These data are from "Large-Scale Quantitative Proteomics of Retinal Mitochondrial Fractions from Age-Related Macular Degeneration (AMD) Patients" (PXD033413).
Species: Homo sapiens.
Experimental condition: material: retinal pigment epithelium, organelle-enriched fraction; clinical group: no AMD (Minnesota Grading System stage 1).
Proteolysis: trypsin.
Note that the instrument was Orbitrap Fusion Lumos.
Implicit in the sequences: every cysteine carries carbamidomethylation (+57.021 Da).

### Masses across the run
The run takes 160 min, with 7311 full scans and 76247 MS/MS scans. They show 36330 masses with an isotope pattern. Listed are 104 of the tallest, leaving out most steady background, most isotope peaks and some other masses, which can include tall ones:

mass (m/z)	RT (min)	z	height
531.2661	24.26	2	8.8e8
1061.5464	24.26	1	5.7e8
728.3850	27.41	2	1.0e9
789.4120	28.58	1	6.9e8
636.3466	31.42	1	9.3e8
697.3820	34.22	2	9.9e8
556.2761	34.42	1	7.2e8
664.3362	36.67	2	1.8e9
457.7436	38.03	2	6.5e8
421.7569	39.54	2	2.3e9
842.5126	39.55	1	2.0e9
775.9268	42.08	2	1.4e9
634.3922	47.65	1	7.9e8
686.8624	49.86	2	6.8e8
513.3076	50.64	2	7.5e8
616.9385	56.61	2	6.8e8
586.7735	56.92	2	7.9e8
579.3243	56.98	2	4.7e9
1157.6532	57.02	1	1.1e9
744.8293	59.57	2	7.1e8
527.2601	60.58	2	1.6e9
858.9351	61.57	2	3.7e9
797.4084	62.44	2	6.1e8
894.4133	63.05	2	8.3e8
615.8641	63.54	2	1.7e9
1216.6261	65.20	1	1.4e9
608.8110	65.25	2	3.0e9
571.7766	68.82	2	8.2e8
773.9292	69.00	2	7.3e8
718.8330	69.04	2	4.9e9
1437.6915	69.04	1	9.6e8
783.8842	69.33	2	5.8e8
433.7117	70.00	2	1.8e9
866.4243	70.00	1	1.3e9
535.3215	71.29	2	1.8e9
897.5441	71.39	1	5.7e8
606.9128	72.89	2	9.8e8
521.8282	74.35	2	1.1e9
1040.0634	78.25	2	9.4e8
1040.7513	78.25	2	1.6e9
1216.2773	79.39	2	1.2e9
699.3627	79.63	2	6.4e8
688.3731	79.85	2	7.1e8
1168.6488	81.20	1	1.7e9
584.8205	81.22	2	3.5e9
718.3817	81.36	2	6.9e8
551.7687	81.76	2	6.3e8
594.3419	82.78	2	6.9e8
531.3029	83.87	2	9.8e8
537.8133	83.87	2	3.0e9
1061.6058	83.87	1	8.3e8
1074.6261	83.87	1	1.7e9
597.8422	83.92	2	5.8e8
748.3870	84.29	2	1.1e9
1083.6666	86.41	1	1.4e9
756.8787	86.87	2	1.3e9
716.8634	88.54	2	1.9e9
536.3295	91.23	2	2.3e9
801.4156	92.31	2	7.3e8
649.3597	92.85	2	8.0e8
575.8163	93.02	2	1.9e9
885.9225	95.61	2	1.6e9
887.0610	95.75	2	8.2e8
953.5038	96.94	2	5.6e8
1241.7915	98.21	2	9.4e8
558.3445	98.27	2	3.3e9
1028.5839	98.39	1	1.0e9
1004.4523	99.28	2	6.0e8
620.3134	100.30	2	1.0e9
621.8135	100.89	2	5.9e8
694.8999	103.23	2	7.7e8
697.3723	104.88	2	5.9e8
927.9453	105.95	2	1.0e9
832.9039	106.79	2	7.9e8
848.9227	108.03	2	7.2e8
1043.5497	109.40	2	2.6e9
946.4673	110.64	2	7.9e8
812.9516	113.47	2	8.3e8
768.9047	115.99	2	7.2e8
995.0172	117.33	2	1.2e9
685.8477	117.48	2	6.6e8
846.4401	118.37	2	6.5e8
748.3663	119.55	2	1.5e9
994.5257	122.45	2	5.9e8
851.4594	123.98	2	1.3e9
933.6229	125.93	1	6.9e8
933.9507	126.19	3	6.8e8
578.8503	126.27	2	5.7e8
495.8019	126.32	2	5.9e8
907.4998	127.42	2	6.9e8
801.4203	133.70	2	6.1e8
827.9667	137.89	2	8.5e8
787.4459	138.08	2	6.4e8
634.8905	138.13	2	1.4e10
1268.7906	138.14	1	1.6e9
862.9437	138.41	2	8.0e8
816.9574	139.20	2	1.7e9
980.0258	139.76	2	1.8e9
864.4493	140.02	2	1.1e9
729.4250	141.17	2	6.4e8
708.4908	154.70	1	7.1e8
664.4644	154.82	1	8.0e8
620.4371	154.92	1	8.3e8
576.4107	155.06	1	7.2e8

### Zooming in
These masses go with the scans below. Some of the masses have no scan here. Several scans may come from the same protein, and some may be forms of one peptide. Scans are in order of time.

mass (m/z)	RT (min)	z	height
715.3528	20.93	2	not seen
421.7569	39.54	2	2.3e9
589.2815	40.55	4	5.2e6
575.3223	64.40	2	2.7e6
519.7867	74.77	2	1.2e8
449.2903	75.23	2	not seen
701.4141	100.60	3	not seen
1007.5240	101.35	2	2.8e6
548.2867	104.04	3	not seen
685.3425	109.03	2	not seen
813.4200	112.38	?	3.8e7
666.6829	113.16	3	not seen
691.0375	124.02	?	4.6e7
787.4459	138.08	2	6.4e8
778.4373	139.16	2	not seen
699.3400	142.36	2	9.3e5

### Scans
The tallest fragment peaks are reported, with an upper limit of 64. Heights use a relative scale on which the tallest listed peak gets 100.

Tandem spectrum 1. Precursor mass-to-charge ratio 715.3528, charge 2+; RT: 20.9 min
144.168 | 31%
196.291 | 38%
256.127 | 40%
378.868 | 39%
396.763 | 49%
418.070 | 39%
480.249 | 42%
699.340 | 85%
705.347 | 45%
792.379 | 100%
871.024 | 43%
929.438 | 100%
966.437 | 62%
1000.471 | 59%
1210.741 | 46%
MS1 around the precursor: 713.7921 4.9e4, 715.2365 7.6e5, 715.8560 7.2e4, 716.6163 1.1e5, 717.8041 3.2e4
Interpretation: LTSQAHSSNTVER
Chance of being right: 90%
Close rivals: -
Protein: AP-4 complex subunit epsilon-1 (AP4E1, Q9UPM8)
Ion assignments:
144.168 | 31% = unassigned
196.291 | 38% = unassigned
256.127 | 40% = unassigned
378.868 | 39% = unassigned
396.763 | 49% = unassigned
418.070 | 39% = unassigned
480.249 | 42% = unassigned
699.340 | 85% = unassigned
705.347 | 45% = y6
792.379 | 100% = y7
871.024 | 43% = unassigned
929.438 | 100% = y8
966.437 | 62% = unassigned
1000.471 | 59% = y9
1210.741 | 46% = unassigned

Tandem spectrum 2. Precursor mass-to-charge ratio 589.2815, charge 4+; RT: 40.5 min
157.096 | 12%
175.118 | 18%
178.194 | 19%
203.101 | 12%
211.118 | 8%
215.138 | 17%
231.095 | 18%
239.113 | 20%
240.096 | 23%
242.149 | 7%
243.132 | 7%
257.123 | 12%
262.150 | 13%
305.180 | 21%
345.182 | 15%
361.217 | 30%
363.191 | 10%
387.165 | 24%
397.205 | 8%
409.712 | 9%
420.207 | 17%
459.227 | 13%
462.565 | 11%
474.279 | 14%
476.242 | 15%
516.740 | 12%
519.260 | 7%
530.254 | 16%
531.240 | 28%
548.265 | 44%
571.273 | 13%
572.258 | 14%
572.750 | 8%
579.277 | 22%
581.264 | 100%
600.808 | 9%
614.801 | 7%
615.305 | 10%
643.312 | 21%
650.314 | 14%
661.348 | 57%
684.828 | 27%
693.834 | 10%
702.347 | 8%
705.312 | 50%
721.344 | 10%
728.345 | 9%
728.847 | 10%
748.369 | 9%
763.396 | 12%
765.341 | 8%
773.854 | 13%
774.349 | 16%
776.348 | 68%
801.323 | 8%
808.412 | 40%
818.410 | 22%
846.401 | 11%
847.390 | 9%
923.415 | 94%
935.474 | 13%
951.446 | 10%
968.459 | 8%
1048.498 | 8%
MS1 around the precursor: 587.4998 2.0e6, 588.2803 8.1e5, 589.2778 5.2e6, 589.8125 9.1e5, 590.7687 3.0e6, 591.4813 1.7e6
Interpretation: TEMKQEREPVGTCFLQDGTK
Chance of being right: 99%
Close rivals: -
Protein: Integrin alpha-V (ITGAV, P06756)
Ion assignments:
157.096 | 12% = unassigned
175.118 | 18% = unassigned
178.194 | 19% = unassigned
203.101 | 12% = a2
211.118 | 8% = unassigned
215.138 | 17% = unassigned
231.095 | 18% = b2
239.113 | 20% = unassigned
240.096 | 23% = unassigned
242.149 | 7% = unassigned
243.132 | 7% = unassigned
257.123 | 12% = unassigned
262.150 | 13% = unassigned
305.180 | 21% = y3
345.182 | 15% = unassigned
361.217 | 30% = unassigned
363.191 | 10% = unassigned
387.165 | 24% = unassigned
397.205 | 8% = unassigned
409.712 | 9% = unassigned
420.207 | 17% = y4
459.227 | 13% = unassigned
462.565 | 11% = unassigned
474.279 | 14% = unassigned
476.242 | 15% = unassigned
516.740 | 12% = b8^2
519.260 | 7% = unassigned
530.254 | 16% = y5-H2O
531.240 | 28% = y5-NH3
548.265 | 44% = y5
571.273 | 13% = unassigned
572.258 | 14% = unassigned
572.750 | 8% = unassigned
579.277 | 22% = unassigned
581.264 | 100% = unassigned
600.808 | 9% = unassigned
614.801 | 7% = b10^2
615.305 | 10% = b10^2 M+1
643.312 | 21% = b11^2
650.314 | 14% = unassigned
661.348 | 57% = y6
684.828 | 27% = b12-H2O^2
693.834 | 10% = b12^2
702.347 | 8% = unassigned
705.312 | 50% = unassigned
721.344 | 10% = unassigned
728.345 | 9% = unassigned
728.847 | 10% = unassigned
748.369 | 9% = unassigned
763.396 | 12% = unassigned
765.341 | 8% = b13-NH3^2
773.854 | 13% = b13^2
774.349 | 16% = b13^2 M+1
776.348 | 68% = unassigned
801.323 | 8% = unassigned
808.412 | 40% = y7
818.410 | 22% = unassigned
846.401 | 11% = unassigned
847.390 | 9% = b14^2
923.415 | 94% = unassigned
935.474 | 13% = unassigned
951.446 | 10% = unassigned
968.459 | 8% = unassigned
1048.498 | 8% = unassigned

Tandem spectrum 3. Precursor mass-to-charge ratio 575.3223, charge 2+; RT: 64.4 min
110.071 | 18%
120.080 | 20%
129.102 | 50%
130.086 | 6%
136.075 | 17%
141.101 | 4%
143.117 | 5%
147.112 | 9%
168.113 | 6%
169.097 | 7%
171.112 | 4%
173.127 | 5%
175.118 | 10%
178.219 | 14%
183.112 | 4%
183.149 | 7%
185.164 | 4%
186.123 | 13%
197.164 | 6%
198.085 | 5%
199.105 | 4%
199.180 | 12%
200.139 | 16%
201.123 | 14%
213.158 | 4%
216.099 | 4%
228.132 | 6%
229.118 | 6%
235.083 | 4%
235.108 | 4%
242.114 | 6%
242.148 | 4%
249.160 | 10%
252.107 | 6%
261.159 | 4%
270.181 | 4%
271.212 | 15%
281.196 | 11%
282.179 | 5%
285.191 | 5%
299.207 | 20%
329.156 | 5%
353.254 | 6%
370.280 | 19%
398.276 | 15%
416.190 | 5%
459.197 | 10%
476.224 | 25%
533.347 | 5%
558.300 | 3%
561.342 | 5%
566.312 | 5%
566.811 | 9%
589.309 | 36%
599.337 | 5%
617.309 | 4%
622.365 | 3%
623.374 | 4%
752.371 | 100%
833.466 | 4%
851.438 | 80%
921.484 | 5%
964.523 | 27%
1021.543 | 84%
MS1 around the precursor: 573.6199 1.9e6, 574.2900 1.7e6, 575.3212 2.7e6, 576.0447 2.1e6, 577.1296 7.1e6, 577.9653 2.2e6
Interpretation: KGIVYIFN[Ammonia-loss]GR
Chance of being right: 70%
Close rivals: -
Protein: Integrin alpha-V (ITGAV, P06756), if the peptide is right
Ion assignments:
110.071 | 18% = unassigned
120.080 | 20% = F immonium
129.102 | 50% = unassigned
130.086 | 6% = unassigned
136.075 | 17% = Y immonium
141.101 | 4% = unassigned
143.117 | 5% = internal GI-CO
147.112 | 9% = unassigned
168.113 | 6% = b2-H2O
169.097 | 7% = b2-NH3
171.112 | 4% = internal GI
173.127 | 5% = unassigned
175.118 | 10% = y1
178.219 | 14% = unassigned
183.112 | 4% = unassigned
183.149 | 7% = unassigned
185.164 | 4% = internal IV-CO
186.123 | 13% = b2
197.164 | 6% = unassigned
198.085 | 5% = unassigned
199.105 | 4% = unassigned
199.180 | 12% = unassigned
200.139 | 16% = unassigned
201.123 | 14% = unassigned
213.158 | 4% = internal IV
216.099 | 4% = unassigned
228.132 | 6% = unassigned
229.118 | 6% = unassigned
235.083 | 4% = unassigned
235.108 | 4% = unassigned
242.114 | 6% = unassigned
242.148 | 4% = unassigned
249.160 | 10% = unassigned
252.107 | 6% = unassigned
261.159 | 4% = internal IF
270.181 | 4% = internal GIV
271.212 | 15% = a3
281.196 | 11% = b3-H2O
282.179 | 5% = b3-NH3
285.191 | 5% = unassigned
299.207 | 20% = b3
329.156 | 5% = y3
353.254 | 6% = unassigned
370.280 | 19% = a4
398.276 | 15% = b4
416.190 | 5% = unassigned
459.197 | 10% = y4-NH3
476.224 | 25% = y4
533.347 | 5% = a5
558.300 | 3% = unassigned
561.342 | 5% = b5
566.312 | 5% = prec-H2O^2
566.811 | 9% = prec-NH3^2
589.309 | 36% = y5
599.337 | 5% = unassigned
617.309 | 4% = unassigned
622.365 | 3% = unassigned
623.374 | 4% = unassigned
752.371 | 100% = y6
833.466 | 4% = unassigned
851.438 | 80% = y7
921.484 | 5% = unassigned
964.523 | 27% = y8
1021.543 | 84% = y9

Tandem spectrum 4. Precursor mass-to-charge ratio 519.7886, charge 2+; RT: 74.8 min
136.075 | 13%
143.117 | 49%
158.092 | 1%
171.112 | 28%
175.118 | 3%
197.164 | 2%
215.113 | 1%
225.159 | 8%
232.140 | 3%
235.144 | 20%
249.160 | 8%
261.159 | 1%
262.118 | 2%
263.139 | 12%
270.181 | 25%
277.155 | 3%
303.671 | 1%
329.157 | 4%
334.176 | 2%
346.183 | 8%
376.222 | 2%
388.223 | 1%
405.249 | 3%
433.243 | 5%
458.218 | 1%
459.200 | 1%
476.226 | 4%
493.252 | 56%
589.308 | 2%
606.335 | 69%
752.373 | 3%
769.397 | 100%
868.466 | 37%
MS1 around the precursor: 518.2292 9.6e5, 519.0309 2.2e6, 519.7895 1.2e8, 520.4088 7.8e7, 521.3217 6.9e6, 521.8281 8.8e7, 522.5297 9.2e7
Interpretation: GIVYIFNGR
Chance of being right: 99%
Close rivals: -
Protein: Integrin alpha-V (ITGAV, P06756)
Ion assignments:
136.075 | 13% = Y immonium
143.117 | 49% = a2
158.092 | 1% = y1-NH3
171.112 | 28% = b2
175.118 | 3% = y1
197.164 | 2% = unassigned
215.113 | 1% = y2-NH3
225.159 | 8% = unassigned
232.140 | 3% = y2
235.144 | 20% = internal VY-CO
249.160 | 8% = internal YI-CO
261.159 | 1% = internal IF
262.118 | 2% = internal FN
263.139 | 12% = internal VY
270.181 | 25% = b3
277.155 | 3% = internal YI
303.671 | 1% = y5^2
329.157 | 4% = y3-NH3
334.176 | 2% = unassigned
346.183 | 8% = y3
376.222 | 2% = internal IVY
388.223 | 1% = unassigned
405.249 | 3% = a4
433.243 | 5% = b4
458.218 | 1% = unassigned
459.200 | 1% = unassigned
476.226 | 4% = y4-NH3
493.252 | 56% = y4
589.308 | 2% = y5-NH3
606.335 | 69% = y5
752.373 | 3% = y6-NH3
769.397 | 100% = y6
868.466 | 37% = y7

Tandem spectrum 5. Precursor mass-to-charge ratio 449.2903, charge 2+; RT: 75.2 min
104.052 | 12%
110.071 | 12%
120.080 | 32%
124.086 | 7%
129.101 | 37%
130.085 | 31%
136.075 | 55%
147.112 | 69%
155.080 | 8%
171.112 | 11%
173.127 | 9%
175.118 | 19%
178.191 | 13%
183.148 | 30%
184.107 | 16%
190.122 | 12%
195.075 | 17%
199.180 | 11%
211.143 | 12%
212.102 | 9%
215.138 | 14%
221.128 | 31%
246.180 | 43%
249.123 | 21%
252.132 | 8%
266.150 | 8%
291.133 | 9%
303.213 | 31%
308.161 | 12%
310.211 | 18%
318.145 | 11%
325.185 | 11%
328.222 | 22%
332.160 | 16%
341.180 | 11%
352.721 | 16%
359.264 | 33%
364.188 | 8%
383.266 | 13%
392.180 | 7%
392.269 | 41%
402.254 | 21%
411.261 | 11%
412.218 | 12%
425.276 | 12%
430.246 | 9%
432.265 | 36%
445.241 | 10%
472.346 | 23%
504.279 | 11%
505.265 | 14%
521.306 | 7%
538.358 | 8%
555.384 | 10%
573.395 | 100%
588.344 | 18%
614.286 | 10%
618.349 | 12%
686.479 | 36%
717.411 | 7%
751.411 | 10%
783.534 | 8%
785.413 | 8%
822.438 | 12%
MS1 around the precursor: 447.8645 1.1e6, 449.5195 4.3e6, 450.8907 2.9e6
Interpretation: NPLTLIVK
Chance of being right: 99%
Close rivals: -
Protein: Integrin alpha-V (ITGAV, P06756)
Ion assignments:
104.052 | 12% = unassigned
110.071 | 12% = unassigned
120.080 | 32% = unassigned
124.086 | 7% = unassigned
129.101 | 37% = y1-H2O
130.085 | 31% = y1-NH3
136.075 | 55% = unassigned
147.112 | 69% = y1
155.080 | 8% = unassigned
171.112 | 11% = unassigned
173.127 | 9% = unassigned
175.118 | 19% = unassigned
178.191 | 13% = unassigned
183.148 | 30% = unassigned
184.107 | 16% = a2
190.122 | 12% = unassigned
195.075 | 17% = b2-NH3
199.180 | 11% = unassigned
211.143 | 12% = unassigned
212.102 | 9% = b2
215.138 | 14% = unassigned
221.128 | 31% = unassigned
246.180 | 43% = y2
249.123 | 21% = unassigned
252.132 | 8% = unassigned
266.150 | 8% = unassigned
291.133 | 9% = unassigned
303.213 | 31% = unassigned
308.161 | 12% = b3-NH3
310.211 | 18% = internal LTL-H2O
318.145 | 11% = unassigned
325.185 | 11% = b3
328.222 | 22% = internal LTL
332.160 | 16% = unassigned
341.180 | 11% = unassigned
352.721 | 16% = unassigned
359.264 | 33% = y3
364.188 | 8% = unassigned
383.266 | 13% = y7-H2O^2
392.180 | 7% = unassigned
392.269 | 41% = y7^2
402.254 | 21% = unassigned
411.261 | 11% = unassigned
412.218 | 12% = unassigned
425.276 | 12% = internal PLTL
430.246 | 9% = unassigned
432.265 | 36% = unassigned
445.241 | 10% = unassigned
472.346 | 23% = y4
504.279 | 11% = unassigned
505.265 | 14% = unassigned
521.306 | 7% = b5-H2O
538.358 | 8% = internal PLTLI
555.384 | 10% = y5-H2O
573.395 | 100% = y5
588.344 | 18% = unassigned
614.286 | 10% = unassigned
618.349 | 12% = unassigned
686.479 | 36% = y6
717.411 | 7% = unassigned
751.411 | 10% = unassigned
783.534 | 8% = y7
785.413 | 8% = unassigned
822.438 | 12% = unassigned

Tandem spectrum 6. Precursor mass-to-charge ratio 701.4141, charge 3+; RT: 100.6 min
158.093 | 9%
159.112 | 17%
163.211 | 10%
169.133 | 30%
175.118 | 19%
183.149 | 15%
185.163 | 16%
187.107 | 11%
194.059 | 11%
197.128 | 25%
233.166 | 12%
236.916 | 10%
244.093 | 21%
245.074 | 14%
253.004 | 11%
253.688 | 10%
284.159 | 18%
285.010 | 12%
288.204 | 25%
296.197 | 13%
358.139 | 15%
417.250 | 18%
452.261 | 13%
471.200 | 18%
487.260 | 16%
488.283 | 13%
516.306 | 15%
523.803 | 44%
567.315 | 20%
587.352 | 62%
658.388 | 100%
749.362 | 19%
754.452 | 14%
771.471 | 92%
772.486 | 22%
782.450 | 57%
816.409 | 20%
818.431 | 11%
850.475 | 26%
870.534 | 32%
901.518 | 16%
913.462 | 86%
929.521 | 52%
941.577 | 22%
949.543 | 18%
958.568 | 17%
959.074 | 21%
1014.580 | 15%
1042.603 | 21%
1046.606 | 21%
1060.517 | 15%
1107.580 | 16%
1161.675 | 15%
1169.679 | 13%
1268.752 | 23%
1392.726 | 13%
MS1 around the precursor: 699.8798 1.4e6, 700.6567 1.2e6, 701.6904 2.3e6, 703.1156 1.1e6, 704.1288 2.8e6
Interpretation: VSPVVSHKVDLAVLAAVEIR
Chance of being right: 99%
Close rivals: -
Protein: Integrin alpha-V (ITGAV, P06756)
Ion assignments:
158.093 | 9% = y1-NH3
159.112 | 17% = a2
163.211 | 10% = unassigned
169.133 | 30% = internal PV-CO
175.118 | 19% = y1
183.149 | 15% = unassigned
185.163 | 16% = unassigned
187.107 | 11% = b2
194.059 | 11% = unassigned
197.128 | 25% = internal PV
233.166 | 12% = unassigned
236.916 | 10% = unassigned
244.093 | 21% = unassigned
245.074 | 14% = unassigned
253.004 | 11% = unassigned
253.688 | 10% = unassigned
284.159 | 18% = b3
285.010 | 12% = unassigned
288.204 | 25% = y2
296.197 | 13% = internal PVV
358.139 | 15% = unassigned
417.250 | 18% = y3
452.261 | 13% = internal VSHK
471.200 | 18% = unassigned
487.260 | 16% = unassigned
488.283 | 13% = unassigned
516.306 | 15% = y4
523.803 | 44% = unassigned
567.315 | 20% = unassigned
587.352 | 62% = y5
658.388 | 100% = y6
749.362 | 19% = unassigned
754.452 | 14% = y7-NH3
771.471 | 92% = y7
772.486 | 22% = unassigned
782.450 | 57% = unassigned
816.409 | 20% = unassigned
818.431 | 11% = unassigned
850.475 | 26% = unassigned
870.534 | 32% = y8
901.518 | 16% = y17-NH3^2
913.462 | 86% = unassigned
929.521 | 52% = unassigned
941.577 | 22% = y9
949.543 | 18% = unassigned
958.568 | 17% = y18^2
959.074 | 21% = y18^2 M+1
1014.580 | 15% = unassigned
1042.603 | 21% = unassigned
1046.606 | 21% = unassigned
1060.517 | 15% = unassigned
1107.580 | 16% = unassigned
1161.675 | 15% = b11
1169.679 | 13% = y11
1268.752 | 23% = y12
1392.726 | 13% = unassigned
Apparently also in the isolation window: RTVAAPSVFIFPPSDEQLK (3+, m/z 701.38): 782.450 is b8 | 816.409 is y7 | 913.462 is y8 | 929.521 is b9 | 1042.603 is b10

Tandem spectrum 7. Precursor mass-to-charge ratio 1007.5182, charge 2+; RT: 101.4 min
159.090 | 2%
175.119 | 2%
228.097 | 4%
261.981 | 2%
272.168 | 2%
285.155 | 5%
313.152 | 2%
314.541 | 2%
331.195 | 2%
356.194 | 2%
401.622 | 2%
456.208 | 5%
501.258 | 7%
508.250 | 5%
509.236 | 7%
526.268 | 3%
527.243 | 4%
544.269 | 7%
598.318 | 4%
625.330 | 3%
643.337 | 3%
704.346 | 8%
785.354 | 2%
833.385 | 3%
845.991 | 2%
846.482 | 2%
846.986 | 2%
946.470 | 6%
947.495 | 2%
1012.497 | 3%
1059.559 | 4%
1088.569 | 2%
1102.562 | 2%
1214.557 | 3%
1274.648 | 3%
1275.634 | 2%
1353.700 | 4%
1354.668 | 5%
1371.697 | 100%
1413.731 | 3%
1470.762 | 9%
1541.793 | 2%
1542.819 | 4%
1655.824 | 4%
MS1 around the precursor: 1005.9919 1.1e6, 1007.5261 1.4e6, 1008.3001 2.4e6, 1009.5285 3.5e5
Interpretation: STGLNAVPSQILEGQW[Oxidation]AAR
Chance of being right: 70%
Close rivals: -
Protein: Integrin alpha-V (ITGAV, P06756), if the peptide is right
Ion assignments:
159.090 | 2% = W immonium
175.119 | 2% = y1
228.097 | 4% = b3-H2O
261.981 | 2% = unassigned
272.168 | 2% = unassigned
285.155 | 5% = internal GLN
313.152 | 2% = internal PSQ
314.541 | 2% = unassigned
331.195 | 2% = unassigned
356.194 | 2% = unassigned
401.622 | 2% = unassigned
456.208 | 5% = b5-NH3
501.258 | 7% = y4-H2O
508.250 | 5% = unassigned
509.236 | 7% = unassigned
526.268 | 3% = unassigned
527.243 | 4% = b6-NH3
544.269 | 7% = b6
598.318 | 4% = unassigned
625.330 | 3% = b7-H2O
643.337 | 3% = b7
704.346 | 8% = y6
785.354 | 2% = unassigned
833.385 | 3% = y7
845.991 | 2% = unassigned
846.482 | 2% = unassigned
846.986 | 2% = unassigned
946.470 | 6% = y8
947.495 | 2% = unassigned
1012.497 | 3% = unassigned
1059.559 | 4% = y9
1088.569 | 2% = unassigned
1102.562 | 2% = unassigned
1214.557 | 3% = unassigned
1274.648 | 3% = y11
1275.634 | 2% = unassigned
1353.700 | 4% = y12-H2O
1354.668 | 5% = y12-NH3
1371.697 | 100% = y12
1413.731 | 3% = unassigned
1470.762 | 9% = y13
1541.793 | 2% = y14
1542.819 | 4% = unassigned
1655.824 | 4% = y15

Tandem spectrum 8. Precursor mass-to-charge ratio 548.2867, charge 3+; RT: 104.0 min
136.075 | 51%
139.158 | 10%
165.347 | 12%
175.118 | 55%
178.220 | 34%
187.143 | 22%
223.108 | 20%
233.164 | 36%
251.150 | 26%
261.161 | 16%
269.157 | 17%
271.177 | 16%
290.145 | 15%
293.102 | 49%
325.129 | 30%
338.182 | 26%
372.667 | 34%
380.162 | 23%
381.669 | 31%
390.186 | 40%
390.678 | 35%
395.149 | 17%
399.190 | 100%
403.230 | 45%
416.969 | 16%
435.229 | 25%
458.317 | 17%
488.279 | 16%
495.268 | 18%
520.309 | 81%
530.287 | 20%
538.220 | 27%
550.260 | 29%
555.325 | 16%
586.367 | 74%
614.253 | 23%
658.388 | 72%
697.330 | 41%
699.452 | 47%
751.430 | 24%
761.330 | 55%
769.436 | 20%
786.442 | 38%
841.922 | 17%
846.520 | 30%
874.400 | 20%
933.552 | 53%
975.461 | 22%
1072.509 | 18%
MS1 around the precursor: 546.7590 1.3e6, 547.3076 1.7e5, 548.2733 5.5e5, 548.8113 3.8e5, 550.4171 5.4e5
Interpretation: DKLTPITIFM[Oxidation]EYR
Chance of being right: 99%
Close rivals: -
Protein: Integrin alpha-V (ITGAV, P06756)
Ion assignments:
136.075 | 51% = Y immonium
139.158 | 10% = unassigned
165.347 | 12% = unassigned
175.118 | 55% = y1
178.220 | 34% = unassigned
187.143 | 22% = unassigned
223.108 | 20% = unassigned
233.164 | 36% = unassigned
251.150 | 26% = unassigned
261.161 | 16% = unassigned
269.157 | 17% = b5-H2O^2
271.177 | 16% = unassigned
290.145 | 15% = unassigned
293.102 | 49% = unassigned
325.129 | 30% = unassigned
338.182 | 26% = y2
372.667 | 34% = unassigned
380.162 | 23% = unassigned
381.669 | 31% = unassigned
390.186 | 40% = unassigned
390.678 | 35% = unassigned
395.149 | 17% = unassigned
399.190 | 100% = unassigned
403.230 | 45% = unassigned
416.969 | 16% = unassigned
435.229 | 25% = unassigned
458.317 | 17% = unassigned
488.279 | 16% = unassigned
495.268 | 18% = unassigned
520.309 | 81% = unassigned
530.287 | 20% = unassigned
538.220 | 27% = unassigned
550.260 | 29% = y4-CH4SO
555.325 | 16% = unassigned
586.367 | 74% = unassigned
614.253 | 23% = y4
658.388 | 72% = unassigned
697.330 | 41% = y5-CH4SO
699.452 | 47% = unassigned
751.430 | 24% = b7-H2O
761.330 | 55% = y5
769.436 | 20% = b7
786.442 | 38% = unassigned
841.922 | 17% = unassigned
846.520 | 30% = unassigned
874.400 | 20% = y6
933.552 | 53% = unassigned
975.461 | 22% = y7
1072.509 | 18% = unassigned

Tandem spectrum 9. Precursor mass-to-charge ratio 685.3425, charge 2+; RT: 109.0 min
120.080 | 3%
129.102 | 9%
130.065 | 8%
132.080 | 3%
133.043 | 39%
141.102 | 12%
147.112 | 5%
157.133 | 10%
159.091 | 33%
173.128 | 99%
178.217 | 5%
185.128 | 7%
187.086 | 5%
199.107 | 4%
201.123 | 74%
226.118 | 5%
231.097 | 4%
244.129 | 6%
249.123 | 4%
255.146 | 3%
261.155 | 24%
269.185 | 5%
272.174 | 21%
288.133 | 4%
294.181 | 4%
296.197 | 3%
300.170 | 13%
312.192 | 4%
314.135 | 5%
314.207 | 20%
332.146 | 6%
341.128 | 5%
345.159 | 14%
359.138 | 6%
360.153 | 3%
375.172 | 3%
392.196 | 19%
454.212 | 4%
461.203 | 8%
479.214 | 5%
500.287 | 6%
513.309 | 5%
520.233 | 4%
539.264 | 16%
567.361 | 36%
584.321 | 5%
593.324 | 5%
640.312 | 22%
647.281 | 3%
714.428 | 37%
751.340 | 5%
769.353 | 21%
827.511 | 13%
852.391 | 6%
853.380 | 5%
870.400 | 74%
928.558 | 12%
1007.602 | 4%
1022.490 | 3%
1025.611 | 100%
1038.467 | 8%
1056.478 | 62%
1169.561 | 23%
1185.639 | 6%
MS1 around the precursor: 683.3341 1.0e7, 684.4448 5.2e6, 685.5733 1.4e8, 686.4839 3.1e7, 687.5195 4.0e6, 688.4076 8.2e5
Interpretation: SLLWTETFMNK
Chance of being right: 99%
Close rivals: -
Protein: Integrin alpha-V (ITGAV, P06756)
Ion assignments:
120.080 | 3% = F immonium
129.102 | 9% = y1-H2O
130.065 | 8% = unassigned
132.080 | 3% = unassigned
133.043 | 39% = unassigned
141.102 | 12% = unassigned
147.112 | 5% = y1
157.133 | 10% = unassigned
159.091 | 33% = W immonium
173.128 | 99% = a2
178.217 | 5% = unassigned
185.128 | 7% = unassigned
187.086 | 5% = unassigned
199.107 | 4% = unassigned
201.123 | 74% = b2
226.118 | 5% = unassigned
231.097 | 4% = internal TE
244.129 | 6% = y2-NH3
249.123 | 4% = internal TF
255.146 | 3% = unassigned
261.155 | 24% = y2
269.185 | 5% = unassigned
272.174 | 21% = internal LW-CO
288.133 | 4% = internal WT
294.181 | 4% = unassigned
296.197 | 3% = b3-H2O
300.170 | 13% = internal LW
312.192 | 4% = unassigned
314.135 | 5% = internal TET-H2O
314.207 | 20% = b3
332.146 | 6% = internal TET
341.128 | 5% = unassigned
345.159 | 14% = unassigned
359.138 | 6% = unassigned
360.153 | 3% = unassigned
375.172 | 3% = y3-NH3
392.196 | 19% = y3
454.212 | 4% = unassigned
461.203 | 8% = unassigned
479.214 | 5% = internal TETF
500.287 | 6% = b4
513.309 | 5% = unassigned
520.233 | 4% = y8-NH3^2
539.264 | 16% = y4
567.361 | 36% = unassigned
584.321 | 5% = unassigned
593.324 | 5% = unassigned
640.312 | 22% = y5
647.281 | 3% = unassigned
714.428 | 37% = unassigned
751.340 | 5% = y6-H2O
769.353 | 21% = y6
827.511 | 13% = unassigned
852.391 | 6% = y7-H2O
853.380 | 5% = y7-NH3
870.400 | 74% = y7
928.558 | 12% = unassigned
1007.602 | 4% = unassigned
1022.490 | 3% = unassigned
1025.611 | 100% = unassigned
1038.467 | 8% = y8-H2O
1056.478 | 62% = y8
1169.561 | 23% = y9
1185.639 | 6% = unassigned
Apparently also in the isolation window: ALCPTIFPVVPR (2+, m/z 685.38): 185.128 is b2 | 345.159 is b3 | 567.361 is y5 | 714.428 is y6 | 827.511 is y7 | 928.558 is y8 | 1025.611 is y9 | 1185.639 is y10

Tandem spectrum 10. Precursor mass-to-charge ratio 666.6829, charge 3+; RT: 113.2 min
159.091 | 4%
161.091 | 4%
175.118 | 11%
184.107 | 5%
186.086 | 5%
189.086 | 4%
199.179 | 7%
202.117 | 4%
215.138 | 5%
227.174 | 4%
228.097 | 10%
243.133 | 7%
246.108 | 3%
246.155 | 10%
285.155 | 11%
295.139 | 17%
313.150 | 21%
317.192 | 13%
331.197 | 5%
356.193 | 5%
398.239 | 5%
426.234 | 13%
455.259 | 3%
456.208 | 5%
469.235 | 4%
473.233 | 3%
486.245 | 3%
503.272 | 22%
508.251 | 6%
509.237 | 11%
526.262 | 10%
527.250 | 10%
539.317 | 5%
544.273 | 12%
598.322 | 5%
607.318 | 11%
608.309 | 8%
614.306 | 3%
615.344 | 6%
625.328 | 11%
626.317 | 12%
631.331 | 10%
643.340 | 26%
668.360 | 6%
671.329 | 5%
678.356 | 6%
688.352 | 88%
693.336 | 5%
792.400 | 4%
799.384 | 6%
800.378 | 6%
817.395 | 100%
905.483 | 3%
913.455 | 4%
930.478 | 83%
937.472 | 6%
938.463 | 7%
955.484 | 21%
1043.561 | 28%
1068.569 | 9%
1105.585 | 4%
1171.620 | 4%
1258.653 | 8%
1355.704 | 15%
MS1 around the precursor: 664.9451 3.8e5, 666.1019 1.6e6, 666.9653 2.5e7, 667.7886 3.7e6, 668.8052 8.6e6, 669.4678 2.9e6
Interpretation: STGLNAVPSQILEGQWAAR
Chance of being right: 99%
Close rivals: -
Protein: Integrin alpha-V (ITGAV, P06756)
Ion assignments:
159.091 | 4% = W immonium
161.091 | 4% = a2
175.118 | 11% = y1
184.107 | 5% = unassigned
186.086 | 5% = internal NA
189.086 | 4% = b2
199.179 | 7% = internal IL-CO
202.117 | 4% = unassigned
215.138 | 5% = internal LE-CO
227.174 | 4% = internal IL
228.097 | 10% = b3-H2O
243.133 | 7% = internal LE
246.108 | 3% = b3
246.155 | 10% = y2
285.155 | 11% = internal GLN
295.139 | 17% = internal PSQ-H2O
313.150 | 21% = internal PSQ
317.192 | 13% = y3
331.197 | 5% = unassigned
356.193 | 5% = internal GLNA
398.239 | 5% = internal LNAV
426.234 | 13% = internal PSQI
455.259 | 3% = unassigned
456.208 | 5% = b5-NH3
469.235 | 4% = unassigned
473.233 | 3% = b5
486.245 | 3% = y4-NH3
503.272 | 22% = y4
508.251 | 6% = unassigned
509.237 | 11% = unassigned
526.262 | 10% = b6-H2O
527.250 | 10% = b6-NH3
539.317 | 5% = internal PSQIL
544.273 | 12% = b6
598.322 | 5% = unassigned
607.318 | 11% = unassigned
608.309 | 8% = unassigned
614.306 | 3% = y5-NH3
615.344 | 6% = a7
625.328 | 11% = b7-H2O
626.317 | 12% = b7-NH3
631.331 | 10% = y5
643.340 | 26% = b7
668.360 | 6% = internal PSQILE
671.329 | 5% = y6-NH3
678.356 | 6% = y12^2
688.352 | 88% = y6
693.336 | 5% = unassigned
792.400 | 4% = unassigned
799.384 | 6% = y7-H2O
800.378 | 6% = unassigned
817.395 | 100% = y7
905.483 | 3% = y17^2
913.455 | 4% = y8-NH3
930.478 | 83% = y8
937.472 | 6% = b10-H2O
938.463 | 7% = b10-NH3
955.484 | 21% = b10
1043.561 | 28% = y9
1068.569 | 9% = b11
1105.585 | 4% = unassigned
1171.620 | 4% = y10
1258.653 | 8% = y11
1355.704 | 15% = y12

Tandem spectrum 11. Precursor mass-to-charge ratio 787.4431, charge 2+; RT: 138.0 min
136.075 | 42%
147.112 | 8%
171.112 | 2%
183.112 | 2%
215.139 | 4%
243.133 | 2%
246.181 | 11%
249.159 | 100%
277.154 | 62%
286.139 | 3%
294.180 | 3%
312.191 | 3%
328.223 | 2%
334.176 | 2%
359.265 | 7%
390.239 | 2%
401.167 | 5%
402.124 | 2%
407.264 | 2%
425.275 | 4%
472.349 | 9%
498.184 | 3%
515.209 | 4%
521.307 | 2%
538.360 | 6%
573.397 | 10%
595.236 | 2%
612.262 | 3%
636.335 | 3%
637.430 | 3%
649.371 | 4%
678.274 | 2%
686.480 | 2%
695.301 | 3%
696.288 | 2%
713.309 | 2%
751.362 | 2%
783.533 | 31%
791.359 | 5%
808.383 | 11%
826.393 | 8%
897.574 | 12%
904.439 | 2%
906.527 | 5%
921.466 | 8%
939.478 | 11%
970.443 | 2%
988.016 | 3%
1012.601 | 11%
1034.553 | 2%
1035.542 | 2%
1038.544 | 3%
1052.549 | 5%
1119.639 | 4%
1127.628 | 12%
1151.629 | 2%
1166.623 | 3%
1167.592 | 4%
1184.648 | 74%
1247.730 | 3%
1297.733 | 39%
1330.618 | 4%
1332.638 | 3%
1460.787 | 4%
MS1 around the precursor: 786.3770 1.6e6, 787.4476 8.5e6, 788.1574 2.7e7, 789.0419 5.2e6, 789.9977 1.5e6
Against scan 5, this peptide measures about 676.31 Da heavier. Shared peaks include that scan's y1, y2, y3, y4, y5, y6 and y7.
Interpretation: IYIGDDNPLTLIVK
Chance of being right: 99%
Close rivals: -
Protein: Integrin alpha-V (ITGAV, P06756)
Ion assignments:
136.075 | 42% = Y immonium
147.112 | 8% = y1
171.112 | 2% = internal IG
183.112 | 2% = unassigned
215.139 | 4% = internal LT
243.133 | 2% = unassigned
246.181 | 11% = y2
249.159 | 100% = a2
277.154 | 62% = b2
286.139 | 3% = internal IGD
294.180 | 3% = internal PLT-H2O
312.191 | 3% = internal PLT
328.223 | 2% = internal LTL
334.176 | 2% = internal YIG
359.265 | 7% = y3
390.239 | 2% = b3
401.167 | 5% = internal IGDD
402.124 | 2% = internal GDDN
407.264 | 2% = unassigned
425.275 | 4% = internal PLTL
472.349 | 9% = y4
498.184 | 3% = unassigned
515.209 | 4% = unassigned
521.307 | 2% = unassigned
538.360 | 6% = internal PLTLI
573.397 | 10% = y5
595.236 | 2% = unassigned
612.262 | 3% = unassigned
636.335 | 3% = unassigned
637.430 | 3% = internal PLTLIV
649.371 | 4% = y12^2
678.274 | 2% = unassigned
686.480 | 2% = y6
695.301 | 3% = unassigned
696.288 | 2% = unassigned
713.309 | 2% = unassigned
751.362 | 2% = unassigned
783.533 | 31% = y7
791.359 | 5% = b7
808.383 | 11% = unassigned
826.393 | 8% = unassigned
897.574 | 12% = y8
904.439 | 2% = unassigned
906.527 | 5% = unassigned
921.466 | 8% = unassigned
939.478 | 11% = unassigned
970.443 | 2% = unassigned
988.016 | 3% = unassigned
1012.601 | 11% = y9
1034.553 | 2% = unassigned
1035.542 | 2% = unassigned
1038.544 | 3% = unassigned
1052.549 | 5% = unassigned
1119.639 | 4% = unassigned
1127.628 | 12% = y10
1151.629 | 2% = unassigned
1166.623 | 3% = unassigned
1167.592 | 4% = unassigned
1184.648 | 74% = y11
1247.730 | 3% = unassigned
1297.733 | 39% = y12
1330.618 | 4% = unassigned
1332.638 | 3% = unassigned
1460.787 | 4% = y13

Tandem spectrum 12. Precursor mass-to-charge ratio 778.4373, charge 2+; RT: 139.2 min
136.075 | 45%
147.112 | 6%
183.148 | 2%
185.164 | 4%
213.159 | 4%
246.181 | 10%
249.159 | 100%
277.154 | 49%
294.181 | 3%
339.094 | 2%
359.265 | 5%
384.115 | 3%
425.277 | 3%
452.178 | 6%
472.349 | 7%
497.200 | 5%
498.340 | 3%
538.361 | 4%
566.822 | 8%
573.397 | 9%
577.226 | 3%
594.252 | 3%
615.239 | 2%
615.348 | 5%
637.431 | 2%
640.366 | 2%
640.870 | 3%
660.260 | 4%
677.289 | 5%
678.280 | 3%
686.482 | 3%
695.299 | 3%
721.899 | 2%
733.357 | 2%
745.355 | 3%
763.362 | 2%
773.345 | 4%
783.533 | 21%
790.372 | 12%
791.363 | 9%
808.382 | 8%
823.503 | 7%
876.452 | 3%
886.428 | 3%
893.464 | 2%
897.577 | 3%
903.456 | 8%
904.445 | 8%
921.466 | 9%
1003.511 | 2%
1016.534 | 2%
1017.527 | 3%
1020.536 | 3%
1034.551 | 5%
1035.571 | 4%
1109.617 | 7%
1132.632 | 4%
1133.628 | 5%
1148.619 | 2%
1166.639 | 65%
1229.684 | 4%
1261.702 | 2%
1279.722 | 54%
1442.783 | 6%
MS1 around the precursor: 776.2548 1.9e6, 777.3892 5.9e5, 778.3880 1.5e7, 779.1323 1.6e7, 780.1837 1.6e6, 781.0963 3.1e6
Interpretation: IYIGD[Dehydrated]DNPLTLIVK
Chance of being right: 45%
Close rivals: IYIGDD[Dehydrated]NPLTLIVK (confidence 45%)
Protein: Integrin alpha-V (ITGAV, P06756)
Ion assignments (first sequence):
136.075 | 45% = Y immonium
147.112 | 6% = y1
183.148 | 2% = unassigned
185.164 | 4% = internal IV-CO
213.159 | 4% = internal IV
246.181 | 10% = y2
249.159 | 100% = a2
277.154 | 49% = b2
294.181 | 3% = unassigned
339.094 | 2% = unassigned
359.265 | 5% = y3
384.115 | 3% = internal GD[Dehydrated]DN
425.277 | 3% = internal PLTL
452.178 | 6% = unassigned
472.349 | 7% = y4
497.200 | 5% = unassigned
498.340 | 3% = unassigned
538.361 | 4% = internal PLTLI
566.822 | 8% = unassigned
573.397 | 9% = y5
577.226 | 3% = unassigned
594.252 | 3% = unassigned
615.239 | 2% = unassigned
615.348 | 5% = unassigned
637.431 | 2% = internal PLTLIV
640.366 | 2% = y12^2
640.870 | 3% = y12^2 M+1
660.260 | 4% = unassigned
677.289 | 5% = unassigned
678.280 | 3% = unassigned
686.482 | 3% = y6
695.299 | 3% = unassigned
721.899 | 2% = y13^2
733.357 | 2% = unassigned
745.355 | 3% = a7
763.362 | 2% = unassigned
773.345 | 4% = b7
783.533 | 21% = y7
790.372 | 12% = unassigned
791.363 | 9% = unassigned
808.382 | 8% = unassigned
823.503 | 7% = unassigned
876.452 | 3% = unassigned
886.428 | 3% = unassigned
893.464 | 2% = unassigned
897.577 | 3% = y8
903.456 | 8% = unassigned
904.445 | 8% = unassigned
921.466 | 9% = unassigned
1003.511 | 2% = unassigned
1016.534 | 2% = unassigned
1017.527 | 3% = unassigned
1020.536 | 3% = unassigned
1034.551 | 5% = unassigned
1035.571 | 4% = unassigned
1109.617 | 7% = y10
1132.632 | 4% = unassigned
1133.628 | 5% = unassigned
1148.619 | 2% = y11-H2O
1166.639 | 65% = y11
1229.684 | 4% = unassigned
1261.702 | 2% = y12-H2O
1279.722 | 54% = y12
1442.783 | 6% = y13

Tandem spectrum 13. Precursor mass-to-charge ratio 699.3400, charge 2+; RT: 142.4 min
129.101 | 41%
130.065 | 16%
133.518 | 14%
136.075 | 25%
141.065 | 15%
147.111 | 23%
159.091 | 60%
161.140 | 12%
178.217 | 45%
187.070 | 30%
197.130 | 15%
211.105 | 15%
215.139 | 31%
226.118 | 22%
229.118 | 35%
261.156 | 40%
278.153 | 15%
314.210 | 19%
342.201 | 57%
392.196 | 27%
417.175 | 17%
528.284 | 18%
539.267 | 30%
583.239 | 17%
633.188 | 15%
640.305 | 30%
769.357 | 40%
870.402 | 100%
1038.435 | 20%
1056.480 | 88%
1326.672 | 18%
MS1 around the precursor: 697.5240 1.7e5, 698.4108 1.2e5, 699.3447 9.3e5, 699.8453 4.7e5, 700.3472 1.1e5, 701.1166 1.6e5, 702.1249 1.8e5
Against scan 9, the neutral mass is about 28.00 Da heavier. Shared peaks include that scan's y1, y2, y3, y4, y5, y6, y7 and y8. Shifted by that mass: that scan's b2 to 229.118, b3 to 342.201, b4 to 528.284.
Interpretation: [Formyl]-SLLWTETFMNK
Chance of being right: 80%
Close rivals: S[Formyl]LLWTETFMNK (confidence 10%)
Protein: Integrin alpha-V (ITGAV, P06756)
Ion assignments (first sequence):
129.101 | 41% = y1-H2O
130.065 | 16% = unassigned
133.518 | 14% = unassigned
136.075 | 25% = unassigned
141.065 | 15% = unassigned
147.111 | 23% = y1
159.091 | 60% = W immonium
161.140 | 12% = unassigned
178.217 | 45% = unassigned
187.070 | 30% = unassigned
197.130 | 15% = unassigned
211.105 | 15% = b2-H2O
215.139 | 31% = unassigned
226.118 | 22% = unassigned
229.118 | 35% = b2
261.156 | 40% = y2
278.153 | 15% = unassigned
314.210 | 19% = a3
342.201 | 57% = b3
392.196 | 27% = y3
417.175 | 17% = internal WTE
528.284 | 18% = b4
539.267 | 30% = y4
583.239 | 17% = unassigned
633.188 | 15% = unassigned
640.305 | 30% = y5
769.357 | 40% = y6
870.402 | 100% = y7
1038.435 | 20% = unassigned
1056.480 | 88% = y8
1326.672 | 18% = unassigned

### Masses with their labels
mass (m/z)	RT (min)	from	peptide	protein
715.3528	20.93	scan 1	LTSQAHSSNTVER	AP4E1
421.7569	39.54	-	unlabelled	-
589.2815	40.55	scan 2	TEMKQEREPVGTCFLQDGTK	ITGAV
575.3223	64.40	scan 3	KGIVYIFN[Ammonia-loss]GR (uncertain)	ITGAV, if the peptide is right
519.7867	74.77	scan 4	GIVYIFNGR	ITGAV
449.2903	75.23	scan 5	NPLTLIVK	ITGAV
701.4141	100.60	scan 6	VSPVVSHKVDLAVLAAVEIR	ITGAV
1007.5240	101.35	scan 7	STGLNAVPSQILEGQW[Oxidation]AAR (uncertain)	ITGAV, if the peptide is right
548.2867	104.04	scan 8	DKLTPITIFM[Oxidation]EYR	ITGAV
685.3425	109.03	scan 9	SLLWTETFMNK	ITGAV
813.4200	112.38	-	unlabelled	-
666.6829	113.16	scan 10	STGLNAVPSQILEGQWAAR	ITGAV
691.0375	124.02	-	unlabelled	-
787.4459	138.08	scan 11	IYIGDDNPLTLIVK	ITGAV
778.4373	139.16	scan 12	IYIGD[Dehydrated]DNPLTLIVK (site uncertain)	ITGAV
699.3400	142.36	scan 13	[Formyl]-SLLWTETFMNK (site uncertain)	ITGAV

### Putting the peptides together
- Scans 2, 4, 5, 6, 8, 9, 10, 11, 12 and 13: 8 peptides of Integrin alpha-V (ITGAV, P06756). These scans cover residues 146-165, 401-428, 580-592, 647-660, 756-775 and 931-941 of its 1048 residues. Scans 3 and 7 may belong here too.